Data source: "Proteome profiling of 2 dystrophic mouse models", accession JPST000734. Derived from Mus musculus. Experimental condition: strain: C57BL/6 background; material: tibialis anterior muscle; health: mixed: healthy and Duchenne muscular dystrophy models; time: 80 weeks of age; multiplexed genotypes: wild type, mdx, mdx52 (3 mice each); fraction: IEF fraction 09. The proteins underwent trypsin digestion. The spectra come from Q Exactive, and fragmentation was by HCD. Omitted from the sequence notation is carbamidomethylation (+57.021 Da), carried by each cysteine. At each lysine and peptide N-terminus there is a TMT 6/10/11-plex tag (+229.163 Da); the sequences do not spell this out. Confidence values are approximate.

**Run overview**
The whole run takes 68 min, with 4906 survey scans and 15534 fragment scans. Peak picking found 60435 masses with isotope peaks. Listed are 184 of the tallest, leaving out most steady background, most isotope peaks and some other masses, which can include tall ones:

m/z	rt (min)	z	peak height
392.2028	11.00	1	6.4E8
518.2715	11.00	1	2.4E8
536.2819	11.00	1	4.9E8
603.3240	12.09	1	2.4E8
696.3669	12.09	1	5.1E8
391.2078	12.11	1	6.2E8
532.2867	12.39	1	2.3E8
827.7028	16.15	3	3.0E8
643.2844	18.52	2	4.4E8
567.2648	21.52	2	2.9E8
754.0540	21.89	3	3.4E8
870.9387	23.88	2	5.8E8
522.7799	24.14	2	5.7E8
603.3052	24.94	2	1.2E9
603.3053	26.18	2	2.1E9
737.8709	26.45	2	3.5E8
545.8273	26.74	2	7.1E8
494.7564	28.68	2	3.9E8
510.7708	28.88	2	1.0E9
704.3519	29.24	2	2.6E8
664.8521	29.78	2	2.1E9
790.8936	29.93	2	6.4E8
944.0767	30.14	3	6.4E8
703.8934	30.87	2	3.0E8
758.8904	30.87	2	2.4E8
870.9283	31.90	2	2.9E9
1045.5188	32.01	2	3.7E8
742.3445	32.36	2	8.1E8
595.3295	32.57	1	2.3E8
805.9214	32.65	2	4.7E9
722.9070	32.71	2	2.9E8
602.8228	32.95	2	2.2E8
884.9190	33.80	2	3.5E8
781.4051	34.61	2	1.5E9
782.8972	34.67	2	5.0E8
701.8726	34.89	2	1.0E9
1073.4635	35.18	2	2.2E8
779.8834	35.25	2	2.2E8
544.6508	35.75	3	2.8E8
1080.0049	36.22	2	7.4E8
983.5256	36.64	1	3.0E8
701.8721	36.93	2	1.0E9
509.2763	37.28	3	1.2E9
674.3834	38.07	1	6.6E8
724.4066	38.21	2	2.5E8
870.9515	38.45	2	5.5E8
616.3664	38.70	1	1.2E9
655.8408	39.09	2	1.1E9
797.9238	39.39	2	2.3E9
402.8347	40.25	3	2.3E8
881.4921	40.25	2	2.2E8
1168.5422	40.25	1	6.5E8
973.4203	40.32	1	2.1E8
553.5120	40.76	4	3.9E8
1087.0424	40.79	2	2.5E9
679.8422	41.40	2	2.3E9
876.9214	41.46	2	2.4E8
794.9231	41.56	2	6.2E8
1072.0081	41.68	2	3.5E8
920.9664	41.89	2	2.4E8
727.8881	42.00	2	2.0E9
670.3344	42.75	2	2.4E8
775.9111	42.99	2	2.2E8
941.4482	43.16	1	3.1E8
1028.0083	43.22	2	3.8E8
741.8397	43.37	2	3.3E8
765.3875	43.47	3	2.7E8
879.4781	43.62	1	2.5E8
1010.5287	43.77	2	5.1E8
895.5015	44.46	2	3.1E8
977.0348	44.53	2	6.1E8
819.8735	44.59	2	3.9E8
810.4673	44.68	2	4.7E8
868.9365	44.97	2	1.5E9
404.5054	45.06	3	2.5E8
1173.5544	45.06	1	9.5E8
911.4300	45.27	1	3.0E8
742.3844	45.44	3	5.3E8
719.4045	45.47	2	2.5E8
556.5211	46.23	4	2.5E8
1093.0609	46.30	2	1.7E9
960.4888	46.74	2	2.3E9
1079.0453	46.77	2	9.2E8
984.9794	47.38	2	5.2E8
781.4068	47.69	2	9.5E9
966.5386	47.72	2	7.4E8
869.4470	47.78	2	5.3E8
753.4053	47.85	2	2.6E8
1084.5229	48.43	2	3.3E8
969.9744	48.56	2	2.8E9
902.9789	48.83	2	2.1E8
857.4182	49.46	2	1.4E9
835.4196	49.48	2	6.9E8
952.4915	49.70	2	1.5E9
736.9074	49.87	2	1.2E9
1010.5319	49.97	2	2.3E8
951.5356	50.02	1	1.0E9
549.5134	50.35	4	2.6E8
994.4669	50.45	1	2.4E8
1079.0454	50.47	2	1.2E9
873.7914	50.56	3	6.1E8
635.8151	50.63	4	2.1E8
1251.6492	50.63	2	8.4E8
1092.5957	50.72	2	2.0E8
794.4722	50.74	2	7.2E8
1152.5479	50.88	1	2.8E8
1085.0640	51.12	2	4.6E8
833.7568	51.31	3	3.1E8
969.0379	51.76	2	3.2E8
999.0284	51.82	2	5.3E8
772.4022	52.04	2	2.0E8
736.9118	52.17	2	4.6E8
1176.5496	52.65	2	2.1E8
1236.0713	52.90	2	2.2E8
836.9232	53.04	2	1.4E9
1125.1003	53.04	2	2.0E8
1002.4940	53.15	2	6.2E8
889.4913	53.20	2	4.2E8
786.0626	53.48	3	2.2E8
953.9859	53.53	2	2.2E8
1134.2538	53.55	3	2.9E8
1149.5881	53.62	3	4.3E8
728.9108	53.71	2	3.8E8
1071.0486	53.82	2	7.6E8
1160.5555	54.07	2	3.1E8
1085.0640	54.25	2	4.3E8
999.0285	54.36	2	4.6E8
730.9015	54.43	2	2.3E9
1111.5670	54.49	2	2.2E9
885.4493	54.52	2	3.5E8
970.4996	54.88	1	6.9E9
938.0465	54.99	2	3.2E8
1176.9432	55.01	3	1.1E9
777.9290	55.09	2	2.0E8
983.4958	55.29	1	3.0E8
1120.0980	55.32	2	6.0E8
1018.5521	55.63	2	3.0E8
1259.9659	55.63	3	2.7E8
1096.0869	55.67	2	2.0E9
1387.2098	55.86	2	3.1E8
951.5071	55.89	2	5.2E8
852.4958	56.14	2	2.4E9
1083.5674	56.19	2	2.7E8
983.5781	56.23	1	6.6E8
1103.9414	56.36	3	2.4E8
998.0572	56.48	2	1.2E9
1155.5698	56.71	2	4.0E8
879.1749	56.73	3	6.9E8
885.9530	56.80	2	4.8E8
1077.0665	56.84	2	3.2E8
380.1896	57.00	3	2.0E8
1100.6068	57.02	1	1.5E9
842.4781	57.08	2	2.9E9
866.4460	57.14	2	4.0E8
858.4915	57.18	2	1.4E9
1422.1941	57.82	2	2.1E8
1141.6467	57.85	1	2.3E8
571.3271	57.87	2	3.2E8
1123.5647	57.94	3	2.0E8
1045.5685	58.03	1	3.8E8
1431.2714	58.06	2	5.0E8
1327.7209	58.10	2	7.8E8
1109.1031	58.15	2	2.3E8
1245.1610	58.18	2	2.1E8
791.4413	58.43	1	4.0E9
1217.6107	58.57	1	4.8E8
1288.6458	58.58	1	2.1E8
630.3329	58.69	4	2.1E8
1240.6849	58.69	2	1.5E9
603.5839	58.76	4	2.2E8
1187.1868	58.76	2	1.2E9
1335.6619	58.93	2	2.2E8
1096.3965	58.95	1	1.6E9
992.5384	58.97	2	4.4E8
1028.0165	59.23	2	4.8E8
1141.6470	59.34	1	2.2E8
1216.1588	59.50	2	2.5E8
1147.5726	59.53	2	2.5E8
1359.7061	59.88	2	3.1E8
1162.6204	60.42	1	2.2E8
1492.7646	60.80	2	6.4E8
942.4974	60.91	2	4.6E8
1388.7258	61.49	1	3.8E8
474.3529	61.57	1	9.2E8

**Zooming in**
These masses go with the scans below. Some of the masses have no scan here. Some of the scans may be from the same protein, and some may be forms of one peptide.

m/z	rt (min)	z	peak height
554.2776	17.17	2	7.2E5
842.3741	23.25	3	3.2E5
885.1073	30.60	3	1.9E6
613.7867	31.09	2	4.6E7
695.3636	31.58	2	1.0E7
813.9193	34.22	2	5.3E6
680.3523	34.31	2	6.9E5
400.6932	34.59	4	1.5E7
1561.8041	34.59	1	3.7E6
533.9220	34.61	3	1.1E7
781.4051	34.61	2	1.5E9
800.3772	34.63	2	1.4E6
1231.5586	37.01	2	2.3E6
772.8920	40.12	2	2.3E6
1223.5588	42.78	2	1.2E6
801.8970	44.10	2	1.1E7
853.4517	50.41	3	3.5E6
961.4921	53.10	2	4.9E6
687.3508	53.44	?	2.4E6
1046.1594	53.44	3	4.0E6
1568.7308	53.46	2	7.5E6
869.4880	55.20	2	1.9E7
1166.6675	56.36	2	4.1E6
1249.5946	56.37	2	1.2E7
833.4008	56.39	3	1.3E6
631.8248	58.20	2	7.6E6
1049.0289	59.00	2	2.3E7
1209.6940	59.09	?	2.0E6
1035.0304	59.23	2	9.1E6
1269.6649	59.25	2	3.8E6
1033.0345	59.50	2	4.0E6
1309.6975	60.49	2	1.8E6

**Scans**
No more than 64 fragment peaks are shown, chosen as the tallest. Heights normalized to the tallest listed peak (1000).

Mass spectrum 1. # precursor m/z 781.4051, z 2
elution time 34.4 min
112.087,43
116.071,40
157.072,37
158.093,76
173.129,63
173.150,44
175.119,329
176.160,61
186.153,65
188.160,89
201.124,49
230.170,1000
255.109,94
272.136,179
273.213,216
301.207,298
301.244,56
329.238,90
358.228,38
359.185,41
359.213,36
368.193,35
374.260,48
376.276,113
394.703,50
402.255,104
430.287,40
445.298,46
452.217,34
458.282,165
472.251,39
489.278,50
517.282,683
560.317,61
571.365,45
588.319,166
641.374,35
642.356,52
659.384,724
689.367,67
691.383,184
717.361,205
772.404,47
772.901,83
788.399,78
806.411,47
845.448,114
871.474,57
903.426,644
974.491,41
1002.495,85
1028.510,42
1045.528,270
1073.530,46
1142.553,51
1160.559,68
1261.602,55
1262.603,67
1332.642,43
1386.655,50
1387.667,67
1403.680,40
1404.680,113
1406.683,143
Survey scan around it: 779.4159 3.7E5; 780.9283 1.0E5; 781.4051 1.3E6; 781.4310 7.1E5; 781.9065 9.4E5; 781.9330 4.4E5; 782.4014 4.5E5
Ranked matches:
1) ATDAEADVASLNR (0.99)
Ion assignments: 230.170 [intact tag], 659.384 [y_6], 517.282 [b_3], 903.426 [b_7], 175.119 [y_1], 301.207 [b_1], 1045.528 [y_10], 273.213 [a_1], 717.361 [b_5], 272.136 [y_2-NH3], 588.319 [b_4], 845.448 [y_8], 402.255 [b_2], 1002.495 [b_8], 772.901 [p-H2O^2+ isotope], 788.399 [b_6], 158.093 [y_1-NH3], 1160.559 [b_10], 689.367 [a_5], 1262.603 [y_12 isotope], 173.129 [int(SL-CO)], 560.317 [y_5], 1261.602 [y_12], 642.356 [y_6-NH3], 1142.553 [b_10-H2O], 489.278 [y_4], 201.124 [int(SL)], 374.260 [a_2], 772.404 [p-H2O^2+], 1073.530 [b_9], 112.087 [R-NH3 immonium], 1028.510 [y_10-NH3], 974.491 [y_9], 472.251 [y_4-NH3], 641.374 [y_6-H2O]

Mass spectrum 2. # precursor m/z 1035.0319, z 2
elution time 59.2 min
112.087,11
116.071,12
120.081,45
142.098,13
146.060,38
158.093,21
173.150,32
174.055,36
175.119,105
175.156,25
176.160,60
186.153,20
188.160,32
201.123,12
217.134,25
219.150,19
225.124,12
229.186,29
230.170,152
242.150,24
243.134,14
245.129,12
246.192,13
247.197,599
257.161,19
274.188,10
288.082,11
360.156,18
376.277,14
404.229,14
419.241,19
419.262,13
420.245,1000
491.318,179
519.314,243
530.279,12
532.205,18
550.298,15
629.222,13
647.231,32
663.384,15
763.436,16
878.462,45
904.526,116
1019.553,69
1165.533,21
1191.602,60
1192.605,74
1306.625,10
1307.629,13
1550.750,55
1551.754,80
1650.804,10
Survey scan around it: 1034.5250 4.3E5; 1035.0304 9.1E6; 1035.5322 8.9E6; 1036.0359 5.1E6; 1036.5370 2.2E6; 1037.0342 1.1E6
Ranked matches:
1) W[Trp->Kynurenin]VPFDGDDIQLEFVR (0.90)
Ion assignments: 420.245 [b_1], 519.314 [b_2], 491.318 [a_2], 230.170 [intact tag], 904.526 [y_7], 175.119 [y_1], 1551.754 [y_13 isotope], 1192.605 [y_10 isotope], 1019.553 [y_8], 1191.602 [y_10], 1550.750 [y_13], 120.081 [F immonium], 878.462 [b_5], 647.231 [int(PFDGDD)], 217.134 [int(PF-CO)], 242.150 [int(IQ)], 158.093 [y_1-NH3], 1165.533 [b_8], 257.161 [y_2-NH3], 532.205 [int(PFDGD)], 360.156 [int(PFD)], 763.436 [b_4], 663.384 [y_5], 550.298 [y_4], 243.134 [int(LE)], 404.229 [y_3-NH3], 1307.629 [y_11 isotope], 225.124 [int(LE-H2O)], 245.129 [int(PF)], 288.082 [int(DGD)], 112.087 [R-NH3 immonium], 1306.625 [y_11], 274.188 [y_2]

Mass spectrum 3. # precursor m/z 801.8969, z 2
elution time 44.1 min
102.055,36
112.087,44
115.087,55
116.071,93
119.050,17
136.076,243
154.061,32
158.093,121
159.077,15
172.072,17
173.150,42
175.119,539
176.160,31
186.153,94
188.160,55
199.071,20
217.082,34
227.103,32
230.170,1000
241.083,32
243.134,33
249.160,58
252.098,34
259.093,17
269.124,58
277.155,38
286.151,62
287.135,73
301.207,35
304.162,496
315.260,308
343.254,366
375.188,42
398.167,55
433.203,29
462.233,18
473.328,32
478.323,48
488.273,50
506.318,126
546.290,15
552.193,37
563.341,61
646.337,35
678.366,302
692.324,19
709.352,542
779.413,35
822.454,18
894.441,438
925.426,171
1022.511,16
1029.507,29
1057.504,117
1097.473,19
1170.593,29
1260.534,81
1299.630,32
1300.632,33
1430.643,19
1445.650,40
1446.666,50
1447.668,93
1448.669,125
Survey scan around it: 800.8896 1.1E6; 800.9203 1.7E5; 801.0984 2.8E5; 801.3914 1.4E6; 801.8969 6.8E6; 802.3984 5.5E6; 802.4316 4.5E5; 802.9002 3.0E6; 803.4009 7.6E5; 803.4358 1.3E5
Ranked matches:
1) LYGDTDYLEER (0.99)
Ion assignments: 230.170 [intact tag], 709.352 [y_5], 175.119 [y_1], 304.162 [y_2], 894.441 [b_6], 343.254 [b_1], 315.260 [a_1], 678.366 [b_4], 136.076 [Y immonium], 925.426 [y_7], 506.318 [b_2], 158.093 [y_1-NH3], 1057.504 [b_7], 1260.534 [y_10], 287.135 [y_2-NH3], 286.151 [y_2-H2O], 563.341 [b_3], 249.160 [int(YL-CO)], 478.323 [a_2], 112.087 [R-NH3 immonium], 277.155 [int(YL)], 102.055 [E immonium], 779.413 [b_5], 217.082 [int(DT)], 243.134 [int(LE)], 1300.632 [b_9 isotope], 241.083 [int(EE-H2O)], 1299.630 [b_9], 1029.507 [a_7], 433.203 [y_3], 1170.593 [b_8], 199.071 [int(DT-H2O)], 692.324 [y_5-NH3], 1097.473 [y_9], 259.093 [int(EE)], 546.290 [y_4]

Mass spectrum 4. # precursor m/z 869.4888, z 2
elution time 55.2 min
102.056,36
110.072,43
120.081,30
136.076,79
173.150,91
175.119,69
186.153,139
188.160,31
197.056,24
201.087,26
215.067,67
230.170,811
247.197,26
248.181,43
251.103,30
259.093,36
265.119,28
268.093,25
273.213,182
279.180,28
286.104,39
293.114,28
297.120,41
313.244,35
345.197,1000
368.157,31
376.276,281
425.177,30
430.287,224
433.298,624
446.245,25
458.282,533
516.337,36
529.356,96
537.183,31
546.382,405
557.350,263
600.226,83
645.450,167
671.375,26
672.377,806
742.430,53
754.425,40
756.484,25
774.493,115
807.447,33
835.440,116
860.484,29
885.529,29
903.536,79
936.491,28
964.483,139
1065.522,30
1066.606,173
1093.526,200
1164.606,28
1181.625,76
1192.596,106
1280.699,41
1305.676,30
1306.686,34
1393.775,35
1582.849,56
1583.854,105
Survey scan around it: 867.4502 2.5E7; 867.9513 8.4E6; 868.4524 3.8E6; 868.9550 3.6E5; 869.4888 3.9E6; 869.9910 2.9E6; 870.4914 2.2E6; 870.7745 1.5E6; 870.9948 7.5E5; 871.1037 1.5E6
Ranked matches:
1) DLVDYEEVLGK (0.99)
Ion assignments: 345.197 [b_1], 230.170 [intact tag], 672.377 [b_4], 433.298 [y_2], 458.282 [b_2], 546.382 [y_3], 376.276 [y_1], 557.350 [b_3], 430.287 [a_2], 1093.526 [b_7], 1066.606 [y_7], 645.450 [y_4], 964.483 [b_6], 835.440 [b_5], 774.493 [y_5], 1192.596 [b_8], 529.356 [a_3], 136.076 [Y immonium], 903.536 [y_6], 1181.625 [y_8], 1280.699 [y_9], 259.093 [int(EE)], 102.056 [E immonium], 1393.775 [y_10], 1306.686 [b_9 isotope], 807.447 [a_5], 537.183 [int(DYEE)], 1305.676 [b_9], 885.529 [y_6-H2O], 860.484 [p-H2O^2+], 265.119 [int(YE-CO)], 936.491 [a_6], 293.114 [int(YE)], 1164.606 [y_8-NH3], 756.484 [y_5-H2O]

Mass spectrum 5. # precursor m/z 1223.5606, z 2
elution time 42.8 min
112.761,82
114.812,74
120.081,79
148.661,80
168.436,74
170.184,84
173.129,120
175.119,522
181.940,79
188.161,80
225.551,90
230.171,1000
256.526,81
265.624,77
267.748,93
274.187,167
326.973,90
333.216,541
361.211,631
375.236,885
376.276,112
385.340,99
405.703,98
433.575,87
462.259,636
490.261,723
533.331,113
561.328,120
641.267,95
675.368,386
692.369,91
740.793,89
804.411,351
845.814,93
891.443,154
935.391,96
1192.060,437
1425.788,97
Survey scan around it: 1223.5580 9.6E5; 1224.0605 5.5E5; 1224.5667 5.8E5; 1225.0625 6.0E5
Ranked matches:
1) MTVNESEQLVSCSM[Oxidation]DDTVR (0.99)
Ion assignments: 230.171 [intact tag], 375.236 [y_3], 490.261 [y_4], 462.259 [b_2], 361.211 [b_1], 333.216 [a_1], 175.119 [y_1], 675.368 [b_4], 804.411 [b_5], 274.187 [y_2], 891.443 [b_6], 561.328 [b_3], 533.331 [a_3], 935.391 [y_8-CH4SO]

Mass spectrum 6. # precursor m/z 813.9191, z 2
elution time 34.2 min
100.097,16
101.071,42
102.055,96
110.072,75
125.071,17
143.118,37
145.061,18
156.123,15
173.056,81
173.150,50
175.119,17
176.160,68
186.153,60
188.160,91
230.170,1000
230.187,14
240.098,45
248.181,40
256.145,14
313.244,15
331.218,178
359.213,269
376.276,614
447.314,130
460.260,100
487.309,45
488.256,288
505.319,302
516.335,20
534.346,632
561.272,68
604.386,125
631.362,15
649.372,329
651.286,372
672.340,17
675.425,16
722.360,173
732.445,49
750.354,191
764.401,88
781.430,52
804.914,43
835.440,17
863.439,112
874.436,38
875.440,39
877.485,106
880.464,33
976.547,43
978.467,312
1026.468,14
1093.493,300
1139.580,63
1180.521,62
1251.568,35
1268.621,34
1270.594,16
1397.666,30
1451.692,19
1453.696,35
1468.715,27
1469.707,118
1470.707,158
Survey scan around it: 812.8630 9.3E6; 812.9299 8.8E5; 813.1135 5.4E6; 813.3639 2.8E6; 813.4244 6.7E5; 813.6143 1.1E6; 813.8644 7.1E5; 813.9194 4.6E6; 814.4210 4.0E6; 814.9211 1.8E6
Ranked matches: not identified

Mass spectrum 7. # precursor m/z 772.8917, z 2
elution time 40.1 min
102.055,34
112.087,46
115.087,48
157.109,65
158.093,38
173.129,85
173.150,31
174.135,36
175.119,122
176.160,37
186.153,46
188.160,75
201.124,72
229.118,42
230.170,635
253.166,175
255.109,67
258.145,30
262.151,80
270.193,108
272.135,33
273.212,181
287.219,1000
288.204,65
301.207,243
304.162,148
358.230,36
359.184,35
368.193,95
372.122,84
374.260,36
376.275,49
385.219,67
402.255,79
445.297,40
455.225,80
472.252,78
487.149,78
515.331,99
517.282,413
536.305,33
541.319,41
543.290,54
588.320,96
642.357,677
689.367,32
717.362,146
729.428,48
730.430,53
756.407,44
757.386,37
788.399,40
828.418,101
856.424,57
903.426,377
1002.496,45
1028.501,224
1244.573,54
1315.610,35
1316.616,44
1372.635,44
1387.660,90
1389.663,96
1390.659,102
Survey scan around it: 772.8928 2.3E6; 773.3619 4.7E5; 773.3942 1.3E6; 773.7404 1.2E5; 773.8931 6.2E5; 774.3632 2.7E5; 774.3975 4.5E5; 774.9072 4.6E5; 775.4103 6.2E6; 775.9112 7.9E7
Compared with scan 1, this peptide measures about 17.03 Da lighter. Recurring here: that scan's b_2, b_3, b_4, b_5, b_6, b_7, b_8 and y_1. Shifted by that mass: scan 1's y_4 to 472.252, y_5 to 543.290, y_6 to 642.357, y_8 to 828.418, y_10 to 1028.501.
Ranked matches:
1) ATDAEADVASLN[Ammonia-loss]R (0.75)
Ion assignments: 642.357 [y_6], 230.170 [intact tag], 517.282 [b_3], 903.426 [b_7], 301.207 [b_1], 1028.501 [y_10], 273.212 [a_1], 717.362 [b_5], 175.119 [y_1], 828.418 [y_8], 588.320 [b_4], 368.193 [y_3-NH3], 173.129 [int(SL-CO)], 455.225 [y_4-NH3], 402.255 [b_2], 472.252 [y_4], 201.124 [int(SL)], 255.109 [y_2-NH3], 385.219 [y_3], 157.109 [y_1-H2O], 1244.573 [y_12], 543.290 [y_5], 112.087 [R-NH3 immonium], 1002.496 [b_8], 788.399 [b_6], 158.093 [y_1-NH3], 757.386 [y_7], 374.260 [a_2], 102.055 [E immonium], 272.135 [y_2], 689.367 [a_5], 258.145 [int(VAS)]

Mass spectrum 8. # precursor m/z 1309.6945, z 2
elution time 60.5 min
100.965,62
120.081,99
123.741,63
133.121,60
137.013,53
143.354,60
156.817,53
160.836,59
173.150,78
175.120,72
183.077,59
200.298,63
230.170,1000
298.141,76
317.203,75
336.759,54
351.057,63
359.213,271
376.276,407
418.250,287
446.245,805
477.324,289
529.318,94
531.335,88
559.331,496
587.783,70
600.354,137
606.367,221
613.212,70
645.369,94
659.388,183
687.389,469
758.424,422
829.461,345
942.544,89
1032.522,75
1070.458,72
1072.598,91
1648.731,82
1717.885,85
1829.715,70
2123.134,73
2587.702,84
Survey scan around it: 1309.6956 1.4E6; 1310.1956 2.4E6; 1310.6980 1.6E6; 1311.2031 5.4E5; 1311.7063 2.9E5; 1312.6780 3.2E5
Ranked matches:
1) SELQAALEEAEGALELEETK (0.99)
Ion assignments: 230.170 [intact tag], 446.245 [b_2], 559.331 [b_3], 687.389 [b_4], 758.424 [b_5], 376.276 [y_1], 829.461 [b_6], 477.324 [y_2], 418.250 [a_2], 606.367 [y_3], 1072.598 [y_7-H2O], 942.544 [b_7], 531.335 [a_3], 317.203 [b_1]

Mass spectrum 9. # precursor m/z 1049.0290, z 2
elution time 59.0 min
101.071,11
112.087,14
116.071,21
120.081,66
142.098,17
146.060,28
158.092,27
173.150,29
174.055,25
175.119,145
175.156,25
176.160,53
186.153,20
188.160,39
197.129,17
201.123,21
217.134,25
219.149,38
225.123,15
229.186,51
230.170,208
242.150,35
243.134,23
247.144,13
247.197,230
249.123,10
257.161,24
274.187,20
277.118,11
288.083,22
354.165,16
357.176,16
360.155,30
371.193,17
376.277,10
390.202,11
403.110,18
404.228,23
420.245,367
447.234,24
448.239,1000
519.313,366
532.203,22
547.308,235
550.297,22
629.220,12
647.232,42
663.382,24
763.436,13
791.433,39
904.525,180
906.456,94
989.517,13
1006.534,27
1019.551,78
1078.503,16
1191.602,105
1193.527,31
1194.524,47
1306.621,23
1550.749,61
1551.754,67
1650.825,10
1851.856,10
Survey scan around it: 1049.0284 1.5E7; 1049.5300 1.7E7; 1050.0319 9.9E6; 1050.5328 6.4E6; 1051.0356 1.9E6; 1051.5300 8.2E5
Against scan 2, this peptide measures about 27.99 Da heavier. Shared peaks include that scan's y_1, y_2, y_4, y_5, y_7, y_8, y_10 and y_13. Moved by the same mass: that scan's b_1 to 448.239, b_2 to 547.308, b_4 to 791.433, b_5 to 906.456, b_8 to 1193.527.
Ranked matches:
1) W[Dioxidation]VPFDGDDIQLEFVR (0.90)
Ion assignments: 448.239 [b_1], 420.245 [a_1], 519.313 [a_2], 547.308 [b_2], 230.170 [intact tag], 904.525 [y_7], 175.119 [y_1], 1191.602 [y_10], 906.456 [b_5], 1019.551 [y_8], 1551.754 [y_13 isotope], 120.081 [F immonium], 1550.749 [y_13], 647.232 [int(PFDGDD)], 791.433 [b_4], 219.149 [int(FV-CO)], 242.150 [int(IQ)], 1193.527 [b_8], 360.155 [int(PFD)], 158.092 [y_1-NH3], 257.161 [y_2-NH3], 663.382 [y_5], 243.134 [int(LE)], 404.228 [y_3-NH3], 1306.621 [b_9], 288.083 [int(DGD)], 532.203 [int(PFDGD)], 550.297 [y_4], 274.187 [y_2], 403.110 [int(DGDD)], 371.193 [int(QLE)], 197.129 [int(VP)], 1078.503 [b_7], 357.176 [int(DIQ)], 225.123 [int(LE-H2O)], 112.087 [R-NH3 immonium], 247.144 [int(FV)], 763.436 [a_4], 390.202 [int(LEF)], 101.071 [Q immonium], 277.118 [int(EF)], 249.123 [int(EF-CO)]

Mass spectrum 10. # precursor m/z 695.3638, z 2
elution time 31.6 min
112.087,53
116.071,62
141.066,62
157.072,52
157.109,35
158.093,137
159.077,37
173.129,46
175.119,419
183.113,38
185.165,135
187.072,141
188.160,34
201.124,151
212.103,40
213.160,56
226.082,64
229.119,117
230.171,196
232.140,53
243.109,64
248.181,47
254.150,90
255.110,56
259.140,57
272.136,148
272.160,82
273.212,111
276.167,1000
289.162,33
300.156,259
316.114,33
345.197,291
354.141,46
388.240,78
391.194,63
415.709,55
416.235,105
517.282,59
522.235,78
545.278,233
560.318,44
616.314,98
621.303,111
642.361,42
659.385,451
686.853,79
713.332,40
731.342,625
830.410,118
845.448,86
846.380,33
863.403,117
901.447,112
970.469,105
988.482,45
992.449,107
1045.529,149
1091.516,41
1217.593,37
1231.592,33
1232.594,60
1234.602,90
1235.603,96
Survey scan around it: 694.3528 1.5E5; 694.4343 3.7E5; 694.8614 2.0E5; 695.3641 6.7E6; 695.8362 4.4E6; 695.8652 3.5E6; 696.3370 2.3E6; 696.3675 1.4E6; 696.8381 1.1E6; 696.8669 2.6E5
Compared with scan 1, the neutral mass is about 172.08 Da lighter. The peaks in common include that scan's y_1, y_5, y_6, y_8 and y_10. Moved by the same mass: scan 1's b_3 to 345.197 (b_1 here), b_4 to 416.235 (b_2 here), b_5 to 545.278 (b_3 here), b_6 to 616.314 (b_4 here), b_7 to 731.342 (b_5 here).
Ranked matches:
1) DAEADVASLNR (0.99)
Ion assignments: 731.342 [b_5], 659.385 [y_6], 175.119 [y_1], 345.197 [b_1], 545.278 [b_3], 230.171 [intact tag], 201.124 [int(SL)], 1045.529 [y_10], 272.136 [y_2-NH3], 187.072 [int(AD)], 158.093 [y_1-NH3], 830.410 [b_6], 901.447 [b_7], 416.235 [b_2], 970.469 [b_8-H2O], 616.314 [b_4], 254.150 [int(ASL-H2O)], 845.448 [y_8], 272.160 [int(ASL)], 686.853 [p-NH3^2+], 388.240 [a_2], 141.066 [int(AS-H2O)], 517.282 [a_3], 112.087 [R-NH3 immonium], 173.129 [int(SL-CO)], 988.482 [b_8], 560.318 [y_5], 642.361 [y_6-NH3], 713.332 [b_5-H2O], 183.113 [int(SL-H2O)], 159.077 [int(AS)], 157.109 [y_1-H2O], 316.114 [int(EAD)], 289.162 [y_2]

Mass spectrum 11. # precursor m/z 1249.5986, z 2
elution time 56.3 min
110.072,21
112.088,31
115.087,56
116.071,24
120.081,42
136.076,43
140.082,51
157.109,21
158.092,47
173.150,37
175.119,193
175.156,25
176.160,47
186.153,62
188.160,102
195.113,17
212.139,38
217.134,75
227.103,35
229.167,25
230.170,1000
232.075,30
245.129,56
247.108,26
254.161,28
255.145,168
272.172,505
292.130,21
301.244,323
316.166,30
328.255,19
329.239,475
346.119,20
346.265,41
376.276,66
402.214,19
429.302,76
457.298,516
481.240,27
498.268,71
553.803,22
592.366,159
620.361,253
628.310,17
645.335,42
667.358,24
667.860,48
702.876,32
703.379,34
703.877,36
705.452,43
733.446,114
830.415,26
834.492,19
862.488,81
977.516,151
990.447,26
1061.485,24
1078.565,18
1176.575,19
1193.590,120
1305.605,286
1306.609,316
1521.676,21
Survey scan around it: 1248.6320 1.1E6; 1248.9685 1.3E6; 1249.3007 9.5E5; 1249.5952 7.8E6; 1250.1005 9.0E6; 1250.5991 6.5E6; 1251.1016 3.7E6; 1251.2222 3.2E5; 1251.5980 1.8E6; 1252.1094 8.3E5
Ranked matches:
1) VQYLEDTDPFACANFPEPR (0.99)
Ion assignments: 230.170 [intact tag], 457.298 [b_2], 272.172 [y_2], 329.239 [b_1], 301.244 [a_1], 1306.609 [y_11 isotope], 1305.605 [y_11], 620.361 [b_3], 175.119 [y_1], 255.145 [y_2-NH3], 592.366 [a_3], 977.516 [b_6], 1193.590 [b_8], 733.446 [b_4], 862.488 [b_5], 429.302 [a_2], 217.134 [int(PF-CO)], 498.268 [y_4], 245.129 [int(PF)], 158.092 [y_1-NH3], 136.076 [Y immonium], 705.452 [a_4], 120.081 [F immonium], 645.335 [y_5], 227.103 [int(PE)], 112.088 [R-NH3 immonium], 232.075 [int(AC)], 316.166 [int(PFA)], 254.161 [y_2-H2O], 481.240 [y_4-NH3], 830.415 [y_7], 990.447 [y_8], 1061.485 [y_9], 1521.676 [y_13], 157.109 [y_1-H2O], 292.130 [int(QY)], 346.119 [int(CAN)], 834.492 [a_5], 1078.565 [b_7], 628.310 [y_5-NH3]

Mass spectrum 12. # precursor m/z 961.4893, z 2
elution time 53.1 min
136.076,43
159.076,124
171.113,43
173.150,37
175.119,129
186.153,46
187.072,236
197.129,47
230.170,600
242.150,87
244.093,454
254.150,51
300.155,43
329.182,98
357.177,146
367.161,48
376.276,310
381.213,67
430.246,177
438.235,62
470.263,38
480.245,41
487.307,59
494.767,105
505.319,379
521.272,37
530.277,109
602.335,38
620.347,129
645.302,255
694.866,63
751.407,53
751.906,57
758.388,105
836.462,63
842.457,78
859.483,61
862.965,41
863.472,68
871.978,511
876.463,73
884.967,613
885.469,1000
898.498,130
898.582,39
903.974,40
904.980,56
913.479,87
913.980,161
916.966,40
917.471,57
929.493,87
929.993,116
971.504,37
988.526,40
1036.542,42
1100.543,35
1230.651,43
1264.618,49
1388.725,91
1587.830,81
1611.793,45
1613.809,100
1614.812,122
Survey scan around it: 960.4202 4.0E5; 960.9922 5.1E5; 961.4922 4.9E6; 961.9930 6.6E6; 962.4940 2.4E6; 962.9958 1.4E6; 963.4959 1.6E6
Ranked matches: unidentified

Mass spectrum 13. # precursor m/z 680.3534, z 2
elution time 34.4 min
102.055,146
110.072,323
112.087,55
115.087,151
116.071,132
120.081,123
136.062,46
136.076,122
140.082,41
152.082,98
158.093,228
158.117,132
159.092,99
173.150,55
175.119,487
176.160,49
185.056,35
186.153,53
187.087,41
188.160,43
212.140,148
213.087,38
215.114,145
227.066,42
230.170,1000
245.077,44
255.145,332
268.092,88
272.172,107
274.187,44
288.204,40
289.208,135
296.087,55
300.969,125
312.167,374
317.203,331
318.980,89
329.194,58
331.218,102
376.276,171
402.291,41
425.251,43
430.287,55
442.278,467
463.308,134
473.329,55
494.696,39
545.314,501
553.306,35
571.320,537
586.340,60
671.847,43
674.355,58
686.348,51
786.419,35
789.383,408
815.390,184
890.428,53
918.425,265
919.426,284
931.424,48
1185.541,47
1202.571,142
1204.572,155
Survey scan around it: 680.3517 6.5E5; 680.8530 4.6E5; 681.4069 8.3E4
Ranked matches:
1) SLDEDELGPR (0.99)
Ion assignments: 230.170 [intact tag], 571.320 [y_5], 545.314 [b_3], 175.119 [y_1], 442.278 [y_4], 789.383 [b_5], 312.167 [y_3-NH3], 255.145 [y_2-NH3], 317.203 [b_1], 919.426 [b_6 isotope], 918.425 [b_6], 158.093 [y_1-NH3], 815.390 [y_7], 102.055 [E immonium], 289.208 [a_1], 272.172 [y_2], 674.355 [b_4], 329.194 [y_3], 112.087 [R-NH3 immonium], 430.287 [b_2], 890.428 [a_6], 686.348 [y_6], 245.077 [int(DE)], 425.251 [y_4-NH3], 227.066 [int(DE-H2O)], 402.291 [a_2], 553.306 [y_5-H2O]

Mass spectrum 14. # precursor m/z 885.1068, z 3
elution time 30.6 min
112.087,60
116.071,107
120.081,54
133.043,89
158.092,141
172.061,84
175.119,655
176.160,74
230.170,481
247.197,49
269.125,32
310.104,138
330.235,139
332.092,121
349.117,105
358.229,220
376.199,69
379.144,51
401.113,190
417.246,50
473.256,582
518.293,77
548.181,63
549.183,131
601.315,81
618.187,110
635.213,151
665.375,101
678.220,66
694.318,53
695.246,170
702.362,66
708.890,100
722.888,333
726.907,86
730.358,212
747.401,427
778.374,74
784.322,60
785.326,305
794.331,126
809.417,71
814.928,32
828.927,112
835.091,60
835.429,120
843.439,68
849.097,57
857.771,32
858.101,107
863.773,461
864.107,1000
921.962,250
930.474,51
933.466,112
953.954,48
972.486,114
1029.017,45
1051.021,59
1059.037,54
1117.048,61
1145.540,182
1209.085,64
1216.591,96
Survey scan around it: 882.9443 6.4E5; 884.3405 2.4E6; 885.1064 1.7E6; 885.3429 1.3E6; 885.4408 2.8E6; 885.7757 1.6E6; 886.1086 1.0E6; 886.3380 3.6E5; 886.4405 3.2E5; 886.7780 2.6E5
Ranked matches:
1) QDQELEKDM[Oxidation]EADQTTLER (0.99)
Ion assignments: 864.107 [p-CH4SO^3+ isotope], 175.119 [y_1], 473.256 [b_2], 230.170 [intact tag], 863.773 [p-CH4SO^3+], 747.401 [y_6], 722.888 [b_8^2+], 358.229 [b_1], 730.358 [b_4], 1145.540 [y_10-CH4SO], 158.092 [y_1-NH3], 330.235 [a_1], 972.486 [b_6], 933.466 [y_8], 665.375 [b_7^2+], 601.315 [b_3], 518.293 [y_4], 843.439 [b_5], 702.362 [a_4], 112.087 [R-NH3 immonium], 417.246 [y_3], 953.954 [b_12^2+]

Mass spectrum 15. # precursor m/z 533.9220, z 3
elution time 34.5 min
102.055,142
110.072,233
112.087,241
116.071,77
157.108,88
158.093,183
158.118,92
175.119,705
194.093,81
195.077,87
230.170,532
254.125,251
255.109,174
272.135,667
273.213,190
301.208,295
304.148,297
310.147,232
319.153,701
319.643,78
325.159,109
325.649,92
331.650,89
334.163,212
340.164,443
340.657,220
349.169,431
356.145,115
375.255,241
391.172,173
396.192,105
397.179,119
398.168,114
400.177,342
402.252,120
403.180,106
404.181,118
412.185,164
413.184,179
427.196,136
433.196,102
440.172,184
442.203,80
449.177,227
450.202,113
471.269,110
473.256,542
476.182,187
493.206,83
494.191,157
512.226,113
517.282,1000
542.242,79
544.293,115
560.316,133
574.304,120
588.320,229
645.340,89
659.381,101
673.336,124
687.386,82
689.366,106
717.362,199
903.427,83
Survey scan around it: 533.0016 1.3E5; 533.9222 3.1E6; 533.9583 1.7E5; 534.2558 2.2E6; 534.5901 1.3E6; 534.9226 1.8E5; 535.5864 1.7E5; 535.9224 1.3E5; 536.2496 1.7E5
Compared with scan 1, this peptide measures about 37.95 Da heavier. Shared peaks include scan 1's b_1, b_2, b_3, b_4, b_5, y_1, y_5 and y_6.
Ranked matches:
1) ATDAEADVASLNR and a calcium ion in place of two protons (+37.947 Da), position not fixed by the fragments (0.90)
Ion assignments: 517.282 [b_3], 175.119 [y_1], 272.135 [y_2-NH3], 230.170 [intact tag], 301.208 [b_1], 112.087 [R-NH3 immonium], 588.320 [b_4], 717.362 [b_5], 273.213 [a_1], 158.093 [y_1-NH3], 102.055 [E immonium], 560.316 [y_5], 402.252 [b_2], 398.168 [y_7-NH3^2+], 471.269 [y_4-H2O], 689.366 [a_5], 433.196 [y_8-H2O^2+], 659.381 [y_6], 157.108 [y_1-H2O], 442.203 [y_8^2+], 542.242 [y_10^2+]

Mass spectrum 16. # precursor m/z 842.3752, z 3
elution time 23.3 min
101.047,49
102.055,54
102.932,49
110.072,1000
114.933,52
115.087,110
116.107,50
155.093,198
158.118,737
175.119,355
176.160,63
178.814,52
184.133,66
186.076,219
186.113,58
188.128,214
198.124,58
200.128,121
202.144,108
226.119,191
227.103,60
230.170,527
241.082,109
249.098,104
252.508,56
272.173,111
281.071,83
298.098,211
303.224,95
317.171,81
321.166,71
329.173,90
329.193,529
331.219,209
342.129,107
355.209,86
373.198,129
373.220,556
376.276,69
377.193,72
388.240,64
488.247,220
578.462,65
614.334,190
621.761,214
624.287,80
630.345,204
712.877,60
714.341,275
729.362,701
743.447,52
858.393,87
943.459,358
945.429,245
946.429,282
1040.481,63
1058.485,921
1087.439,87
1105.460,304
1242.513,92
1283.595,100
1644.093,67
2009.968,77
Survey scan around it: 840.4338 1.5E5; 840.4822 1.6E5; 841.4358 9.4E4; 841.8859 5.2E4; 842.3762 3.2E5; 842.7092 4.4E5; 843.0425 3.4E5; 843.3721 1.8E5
Ranked matches:
1) TGPEDVDDPQHCSGSPEDTPR (0.99)
Ion assignments: 110.072 [H immonium], 1058.485 [b_8], 729.362 [b_5], 373.220 [y_3], 230.170 [intact tag], 943.459 [b_7], 175.119 [y_1], 1105.460 [y_10], 946.429 [y_9 isotope], 714.341 [y_6], 945.429 [y_9], 488.247 [y_4], 621.761 [y_11^2+], 298.098 [int(HC)], 331.219 [b_1], 226.119 [int(PQ)], 614.334 [b_4], 272.173 [y_2], 342.129 [int(PED)], 1283.595 [b_10], 303.224 [a_1], 1242.513 [y_11], 858.393 [y_8], 1087.439 [y_10-H2O], 355.209 [y_3-H2O], 388.240 [b_2], 1040.481 [b_8-H2O], 227.103 [int(PE)], 198.124 [int(PQ-CO)], 102.055 [E immonium]

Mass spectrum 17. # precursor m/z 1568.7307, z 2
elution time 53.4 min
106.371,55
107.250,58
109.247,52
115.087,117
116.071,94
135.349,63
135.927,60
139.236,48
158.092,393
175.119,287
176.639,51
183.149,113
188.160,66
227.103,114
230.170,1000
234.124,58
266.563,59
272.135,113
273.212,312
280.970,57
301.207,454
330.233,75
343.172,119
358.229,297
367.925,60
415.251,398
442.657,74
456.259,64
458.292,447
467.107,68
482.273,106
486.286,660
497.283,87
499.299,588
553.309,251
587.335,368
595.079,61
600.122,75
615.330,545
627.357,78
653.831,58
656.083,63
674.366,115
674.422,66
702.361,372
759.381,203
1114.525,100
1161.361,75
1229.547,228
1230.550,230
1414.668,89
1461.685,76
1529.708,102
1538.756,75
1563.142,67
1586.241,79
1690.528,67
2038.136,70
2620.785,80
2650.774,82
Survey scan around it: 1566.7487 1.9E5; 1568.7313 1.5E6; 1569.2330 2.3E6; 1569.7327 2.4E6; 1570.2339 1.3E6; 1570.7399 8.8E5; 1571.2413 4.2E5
Ranked matches:
1) AGGAESGPEEDALSLGAEACNFM[Oxidation]QPLGGR (0.90)
Ion assignments: 230.170 [intact tag], 486.286 [b_4], 499.299 [y_5], 615.330 [b_5], 301.207 [b_1], 458.292 [a_4], 415.251 [b_3], 158.092 [y_1-NH3], 702.361 [b_6], 587.335 [a_5], 273.212 [a_1], 358.229 [b_2], 175.119 [y_1], 1230.550 [b_11 isotope], 1229.547 [b_11], 759.381 [b_7], 674.366 [a_6], 227.103 [int(PE)], 272.135 [y_3-NH3], 482.273 [y_5-NH3], 1114.525 [b_10], 627.357 [y_6], 330.233 [a_2]

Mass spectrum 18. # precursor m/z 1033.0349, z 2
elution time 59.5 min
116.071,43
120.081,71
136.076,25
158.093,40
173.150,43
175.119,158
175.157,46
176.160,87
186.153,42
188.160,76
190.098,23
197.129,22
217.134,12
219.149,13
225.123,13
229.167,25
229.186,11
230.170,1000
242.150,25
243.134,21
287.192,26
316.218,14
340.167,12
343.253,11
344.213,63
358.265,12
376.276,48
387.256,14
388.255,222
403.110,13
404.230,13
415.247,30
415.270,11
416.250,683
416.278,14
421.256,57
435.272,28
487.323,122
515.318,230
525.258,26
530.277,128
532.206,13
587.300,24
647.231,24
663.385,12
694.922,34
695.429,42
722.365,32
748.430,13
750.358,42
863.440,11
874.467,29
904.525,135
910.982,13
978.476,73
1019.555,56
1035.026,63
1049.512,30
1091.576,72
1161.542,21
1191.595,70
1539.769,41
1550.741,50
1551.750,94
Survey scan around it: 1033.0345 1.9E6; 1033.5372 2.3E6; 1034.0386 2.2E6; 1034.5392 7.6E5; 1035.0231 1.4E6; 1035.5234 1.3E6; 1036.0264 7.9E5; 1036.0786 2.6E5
Against scan 2, this peptide measures about 3.99 Da lighter. Shared peaks include scan 2's y_1, y_5, y_7, y_8, y_10 and y_13. Moved by the same mass: scan 2's b_1 to 416.250, b_2 to 515.318, b_5 to 874.467, b_8 to 1161.542.
Ranked matches:
1) WVPFDGDDIQLEFVR (0.99)
Ion assignments: 230.170 [intact tag], 416.250 [b_1], 515.318 [b_2], 388.255 [a_1], 175.119 [y_1], 904.525 [y_7], 487.323 [a_2], 1551.750 [y_13 isotope], 120.081 [F immonium], 1191.595 [y_10], 421.256 [y_3], 1019.555 [y_8], 1550.741 [y_13], 158.093 [y_1-NH3], 874.467 [b_5], 242.150 [int(IQ)], 587.300 [y_10-H2O^2+], 647.231 [int(PFDGDD)], 197.129 [int(VP)], 1161.542 [b_8], 243.134 [int(LE)], 404.230 [y_3-NH3], 403.110 [int(DGDD)], 225.123 [int(LE-H2O)], 532.206 [int(PFDGD)], 663.385 [y_5]

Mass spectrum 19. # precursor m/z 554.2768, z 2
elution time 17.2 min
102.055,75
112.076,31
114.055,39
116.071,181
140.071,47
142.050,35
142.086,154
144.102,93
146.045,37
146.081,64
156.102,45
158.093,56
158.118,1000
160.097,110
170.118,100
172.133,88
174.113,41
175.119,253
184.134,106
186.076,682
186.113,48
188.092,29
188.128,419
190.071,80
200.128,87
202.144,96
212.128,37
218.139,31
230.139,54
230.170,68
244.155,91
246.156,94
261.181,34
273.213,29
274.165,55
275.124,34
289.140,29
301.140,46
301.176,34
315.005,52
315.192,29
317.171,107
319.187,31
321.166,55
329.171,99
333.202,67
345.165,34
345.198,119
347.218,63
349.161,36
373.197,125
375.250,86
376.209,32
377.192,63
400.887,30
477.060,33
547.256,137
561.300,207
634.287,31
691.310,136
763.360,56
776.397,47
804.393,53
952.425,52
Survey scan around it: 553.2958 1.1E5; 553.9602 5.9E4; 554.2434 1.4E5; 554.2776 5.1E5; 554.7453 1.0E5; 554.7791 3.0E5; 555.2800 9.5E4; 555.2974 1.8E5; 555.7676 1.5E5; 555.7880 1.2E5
Ranked matches:
1) DSDSGLER (0.99)
Ion assignments: 175.119 [y_1], 561.300 [y_5], 547.256 [b_3], 691.310 [b_5], 345.198 [b_1], 102.055 [E immonium], 230.170 [intact tag], 763.360 [y_7], 158.093 [y_1-NH3], 804.393 [b_6], 776.397 [a_6], 634.287 [b_4]

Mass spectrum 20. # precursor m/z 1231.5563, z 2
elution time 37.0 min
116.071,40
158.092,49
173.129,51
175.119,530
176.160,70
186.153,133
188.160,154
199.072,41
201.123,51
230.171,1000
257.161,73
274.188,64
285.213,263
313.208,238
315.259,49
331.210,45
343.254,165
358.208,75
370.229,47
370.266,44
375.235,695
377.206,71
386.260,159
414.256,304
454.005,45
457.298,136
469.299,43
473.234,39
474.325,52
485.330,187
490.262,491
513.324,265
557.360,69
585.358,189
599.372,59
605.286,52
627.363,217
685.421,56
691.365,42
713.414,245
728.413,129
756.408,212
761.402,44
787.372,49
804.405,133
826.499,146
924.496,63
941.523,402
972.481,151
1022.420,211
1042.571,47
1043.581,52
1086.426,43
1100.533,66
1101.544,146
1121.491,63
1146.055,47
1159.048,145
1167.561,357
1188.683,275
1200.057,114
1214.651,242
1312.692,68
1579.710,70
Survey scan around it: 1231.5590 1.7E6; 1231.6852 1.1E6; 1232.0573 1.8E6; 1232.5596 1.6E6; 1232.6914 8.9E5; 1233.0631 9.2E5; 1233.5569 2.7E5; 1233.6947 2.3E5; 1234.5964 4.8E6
Compared with scan 5, this peptide measures about 15.99 Da heavier. The peaks in common include that scan's y_1, y_2, y_3 and y_4. Shifted by that mass: scan 5's b_1 to 377.206, b_4 to 691.365.
Ranked matches:
1) M[Oxidation]TVNESEQLVSCSM[Oxidation]DDTVR (0.90)
Ion assignments: 230.171 [intact tag], 375.235 [y_3], 175.119 [y_1], 490.262 [y_4], 414.256 [b_2-CH4SO], 513.324 [b_3-CH4SO], 627.363 [b_4-CH4SO], 756.408 [b_5-CH4SO], 1022.420 [y_9-CH4SO], 972.481 [b_7-CH4SO], 358.208 [y_3-NH3], 257.161 [y_2-NH3], 377.206 [b_1], 1312.692 [b_10-CH4SO], 274.188 [y_2], 1121.491 [y_10-CH4SO], 605.286 [y_5], 158.092 [y_1-NH3], 1086.426 [y_9], 691.365 [b_4], 473.234 [y_4-NH3]

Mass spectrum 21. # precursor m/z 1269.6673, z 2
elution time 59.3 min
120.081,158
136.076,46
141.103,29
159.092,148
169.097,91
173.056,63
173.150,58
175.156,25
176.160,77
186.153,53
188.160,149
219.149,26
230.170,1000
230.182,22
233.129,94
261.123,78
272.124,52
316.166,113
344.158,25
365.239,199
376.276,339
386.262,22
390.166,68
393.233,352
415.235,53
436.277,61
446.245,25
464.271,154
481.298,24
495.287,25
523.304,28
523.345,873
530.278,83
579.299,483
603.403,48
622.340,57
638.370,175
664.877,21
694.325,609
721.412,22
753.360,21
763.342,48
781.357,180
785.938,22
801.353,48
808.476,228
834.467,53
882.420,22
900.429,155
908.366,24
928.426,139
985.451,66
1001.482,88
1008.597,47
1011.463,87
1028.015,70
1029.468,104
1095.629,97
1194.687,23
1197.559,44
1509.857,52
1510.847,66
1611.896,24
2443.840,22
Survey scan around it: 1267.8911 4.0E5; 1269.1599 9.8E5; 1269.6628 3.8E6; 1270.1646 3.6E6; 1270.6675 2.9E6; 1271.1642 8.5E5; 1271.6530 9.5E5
Ranked matches:
1) YADDSFTPAFVSTVGIDFK (0.99)
Ion assignments: 230.170 [intact tag], 523.345 [y_2], 694.325 [b_4], 579.299 [b_3], 393.233 [b_1], 376.276 [y_1], 808.476 [y_5], 365.239 [a_1], 781.357 [b_5], 638.370 [y_3], 120.081 [F immonium], 900.429 [a_6], 464.271 [b_2], 928.426 [b_6], 316.166 [int(PAF)], 1029.468 [b_7], 1095.629 [y_8], 169.097 [int(PA)], 1001.482 [a_7], 1011.463 [b_7-H2O], 1510.847 [y_12 isotope], 436.277 [a_2], 415.235 [int(PAFV)], 1509.857 [y_12], 763.342 [b_5-H2O], 1008.597 [y_7], 136.076 [Y immonium], 1197.559 [b_9], 141.103 [int(PA-CO)], 1194.687 [y_9], 753.360 [a_5]

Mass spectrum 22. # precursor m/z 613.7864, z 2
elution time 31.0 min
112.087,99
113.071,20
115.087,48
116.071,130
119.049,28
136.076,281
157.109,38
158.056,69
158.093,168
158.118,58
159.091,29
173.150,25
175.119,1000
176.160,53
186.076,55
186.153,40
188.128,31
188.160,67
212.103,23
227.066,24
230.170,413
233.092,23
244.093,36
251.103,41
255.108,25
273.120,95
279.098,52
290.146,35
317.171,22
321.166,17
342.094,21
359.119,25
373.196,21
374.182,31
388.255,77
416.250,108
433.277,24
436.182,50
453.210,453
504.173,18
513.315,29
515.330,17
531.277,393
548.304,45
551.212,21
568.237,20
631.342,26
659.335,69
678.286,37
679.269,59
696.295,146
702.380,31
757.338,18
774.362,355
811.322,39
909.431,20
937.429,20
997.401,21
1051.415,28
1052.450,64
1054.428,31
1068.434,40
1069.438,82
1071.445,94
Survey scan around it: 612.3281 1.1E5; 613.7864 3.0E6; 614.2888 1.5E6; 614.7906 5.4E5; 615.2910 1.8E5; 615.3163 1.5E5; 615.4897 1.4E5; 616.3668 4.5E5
Ranked matches:
1) WDQDYDR (0.99)
Ion assignments: 175.119 [y_1], 453.210 [y_3], 230.170 [intact tag], 531.277 [b_2], 774.362 [b_4], 136.076 [Y immonium], 158.093 [y_1-NH3], 696.295 [y_5], 416.250 [b_1], 112.087 [R-NH3 immonium], 273.120 [y_2-NH3], 388.255 [a_1], 659.335 [b_3], 1052.450 [b_6], 679.269 [y_5-NH3], 279.098 [int(DY)], 436.182 [y_3-NH3], 251.103 [int(DY-CO)], 811.322 [y_6], 157.109 [y_1-H2O], 678.286 [y_5-H2O], 244.093 [int(DQ)], 290.146 [y_2], 159.091 [W immonium], 631.342 [a_3], 359.119 [int(DQD)], 551.212 [y_4-NH3], 568.237 [y_4], 937.429 [b_5], 909.431 [a_5], 757.338 [b_4-NH3]

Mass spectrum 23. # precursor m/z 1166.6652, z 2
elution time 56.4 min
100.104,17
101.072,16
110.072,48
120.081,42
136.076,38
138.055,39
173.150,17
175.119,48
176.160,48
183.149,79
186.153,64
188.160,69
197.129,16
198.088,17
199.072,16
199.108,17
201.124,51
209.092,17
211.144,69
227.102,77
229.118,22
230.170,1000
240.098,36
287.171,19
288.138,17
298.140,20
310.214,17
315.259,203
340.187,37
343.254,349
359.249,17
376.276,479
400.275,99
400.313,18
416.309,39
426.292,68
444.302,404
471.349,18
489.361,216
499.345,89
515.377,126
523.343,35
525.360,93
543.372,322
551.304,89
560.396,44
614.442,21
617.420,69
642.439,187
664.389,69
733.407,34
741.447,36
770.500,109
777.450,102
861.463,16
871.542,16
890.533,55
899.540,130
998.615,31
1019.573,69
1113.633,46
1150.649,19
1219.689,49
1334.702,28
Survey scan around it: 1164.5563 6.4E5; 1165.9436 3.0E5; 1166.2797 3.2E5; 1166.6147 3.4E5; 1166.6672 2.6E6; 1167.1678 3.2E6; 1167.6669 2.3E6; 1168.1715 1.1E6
Ranked matches:
1) ITVVQEVDTVEICGALK (0.99)
Ion assignments: 230.170 [intact tag], 376.276 [y_1], 444.302 [b_2], 343.254 [b_1], 543.372 [b_3], 489.361 [y_2], 315.259 [a_1], 642.439 [b_4], 899.540 [b_6], 515.377 [a_3], 770.500 [b_5], 777.450 [y_5], 525.360 [b_3-H2O], 1019.573 [y_7], 617.420 [y_4], 426.292 [b_2-H2O], 890.533 [y_6], 201.124 [int(TV)], 1219.689 [y_9], 1113.633 [b_8], 560.396 [y_3], 416.309 [a_2], 998.615 [b_7], 229.118 [int(EV)], 614.442 [a_4], 471.349 [y_2-H2O], 359.249 [y_1-NH3], 871.542 [a_6], 101.072 [Q immonium]

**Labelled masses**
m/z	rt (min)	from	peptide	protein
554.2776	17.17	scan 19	DSDSGLER	Mlf1
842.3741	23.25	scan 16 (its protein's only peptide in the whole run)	TGPEDVDDPQHCSGSPEDTPR	Dock6 (rests on one peptide)
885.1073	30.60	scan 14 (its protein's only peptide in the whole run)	QDQELEKDM[Oxidation]EADQTTLER	Abcc9 (rests on one peptide)
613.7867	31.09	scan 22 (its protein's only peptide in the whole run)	WDQDYDR	Twf2 (or a close relative) (rests on one peptide)
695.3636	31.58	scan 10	DAEADVASLNR	Tpm2 (or a close relative)
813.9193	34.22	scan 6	not assigned	-
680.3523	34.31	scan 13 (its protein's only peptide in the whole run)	SLDEDELGPR	Whamm (rests on one peptide)
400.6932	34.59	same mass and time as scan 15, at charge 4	ATDAEADVASLNR plus a calcium ion in place of two protons (+37.947 Da), site not determined	Tpm2 (or a close relative)
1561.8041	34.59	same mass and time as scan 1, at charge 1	ATDAEADVASLNR	Tpm2 (or a close relative)
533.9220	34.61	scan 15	ATDAEADVASLNR plus a calcium ion in place of two protons (+37.947 Da), site not determined	Tpm2 (or a close relative)
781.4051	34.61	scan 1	ATDAEADVASLNR	Tpm2 (or a close relative)
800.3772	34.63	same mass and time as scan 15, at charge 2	ATDAEADVASLNR, carrying a calcium ion in place of two protons (+37.947 Da) at an undetermined site	Tpm2 (or a close relative)
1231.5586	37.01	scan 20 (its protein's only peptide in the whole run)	M[Oxidation]TVNESEQLVSCSM[Oxidation]DDTVR	Wdr1 (rests on one peptide)
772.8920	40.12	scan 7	ATDAEADVASLN[Ammonia-loss]R (uncertain)	Tpm2 (or a close relative), if the peptide is right
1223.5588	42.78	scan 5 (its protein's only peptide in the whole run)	MTVNESEQLVSCSM[Oxidation]DDTVR	Wdr1 (rests on one peptide)
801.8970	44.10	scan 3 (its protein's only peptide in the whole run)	LYGDTDYLEER	Ctps1 (rests on one peptide)
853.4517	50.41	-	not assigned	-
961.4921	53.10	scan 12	not assigned	-
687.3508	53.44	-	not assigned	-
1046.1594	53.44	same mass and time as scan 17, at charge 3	AGGAESGPEEDALSLGAEACNFM[Oxidation]QPLGGR	Synpo2l
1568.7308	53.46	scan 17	AGGAESGPEEDALSLGAEACNFM[Oxidation]QPLGGR	Synpo2l
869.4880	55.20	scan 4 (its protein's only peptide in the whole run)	DLVDYEEVLGK	Asph (rests on one peptide)
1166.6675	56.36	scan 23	ITVVQEVDTVEICGALK	Gpd1
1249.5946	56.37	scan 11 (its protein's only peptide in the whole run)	VQYLEDTDPFACANFPEPR	Fhod1 (rests on one peptide)
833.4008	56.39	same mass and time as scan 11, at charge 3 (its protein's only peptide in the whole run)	VQYLEDTDPFACANFPEPR	Fhod1 (rests on one peptide)
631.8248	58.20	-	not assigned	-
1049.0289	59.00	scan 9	W[Dioxidation]VPFDGDDIQLEFVR	Ddost
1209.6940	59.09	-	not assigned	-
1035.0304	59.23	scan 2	W[Trp->Kynurenin]VPFDGDDIQLEFVR	Ddost
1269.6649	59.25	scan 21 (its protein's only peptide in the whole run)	YADDSFTPAFVSTVGIDFK	Rab3d (or a close relative) (rests on one peptide)
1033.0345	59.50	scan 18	WVPFDGDDIQLEFVR	Ddost
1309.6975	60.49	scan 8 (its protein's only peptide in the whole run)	SELQAALEEAEGALELEETK	Myh7b (rests on one peptide)

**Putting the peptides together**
- Scans 1, 10 and 15: 2 peptides of Tropomyosin beta chain (Tpm2, P58774). These scans cover residues 78-90 of its 284 residues. Each could also come from a close relative. Scan 7 may belong here too.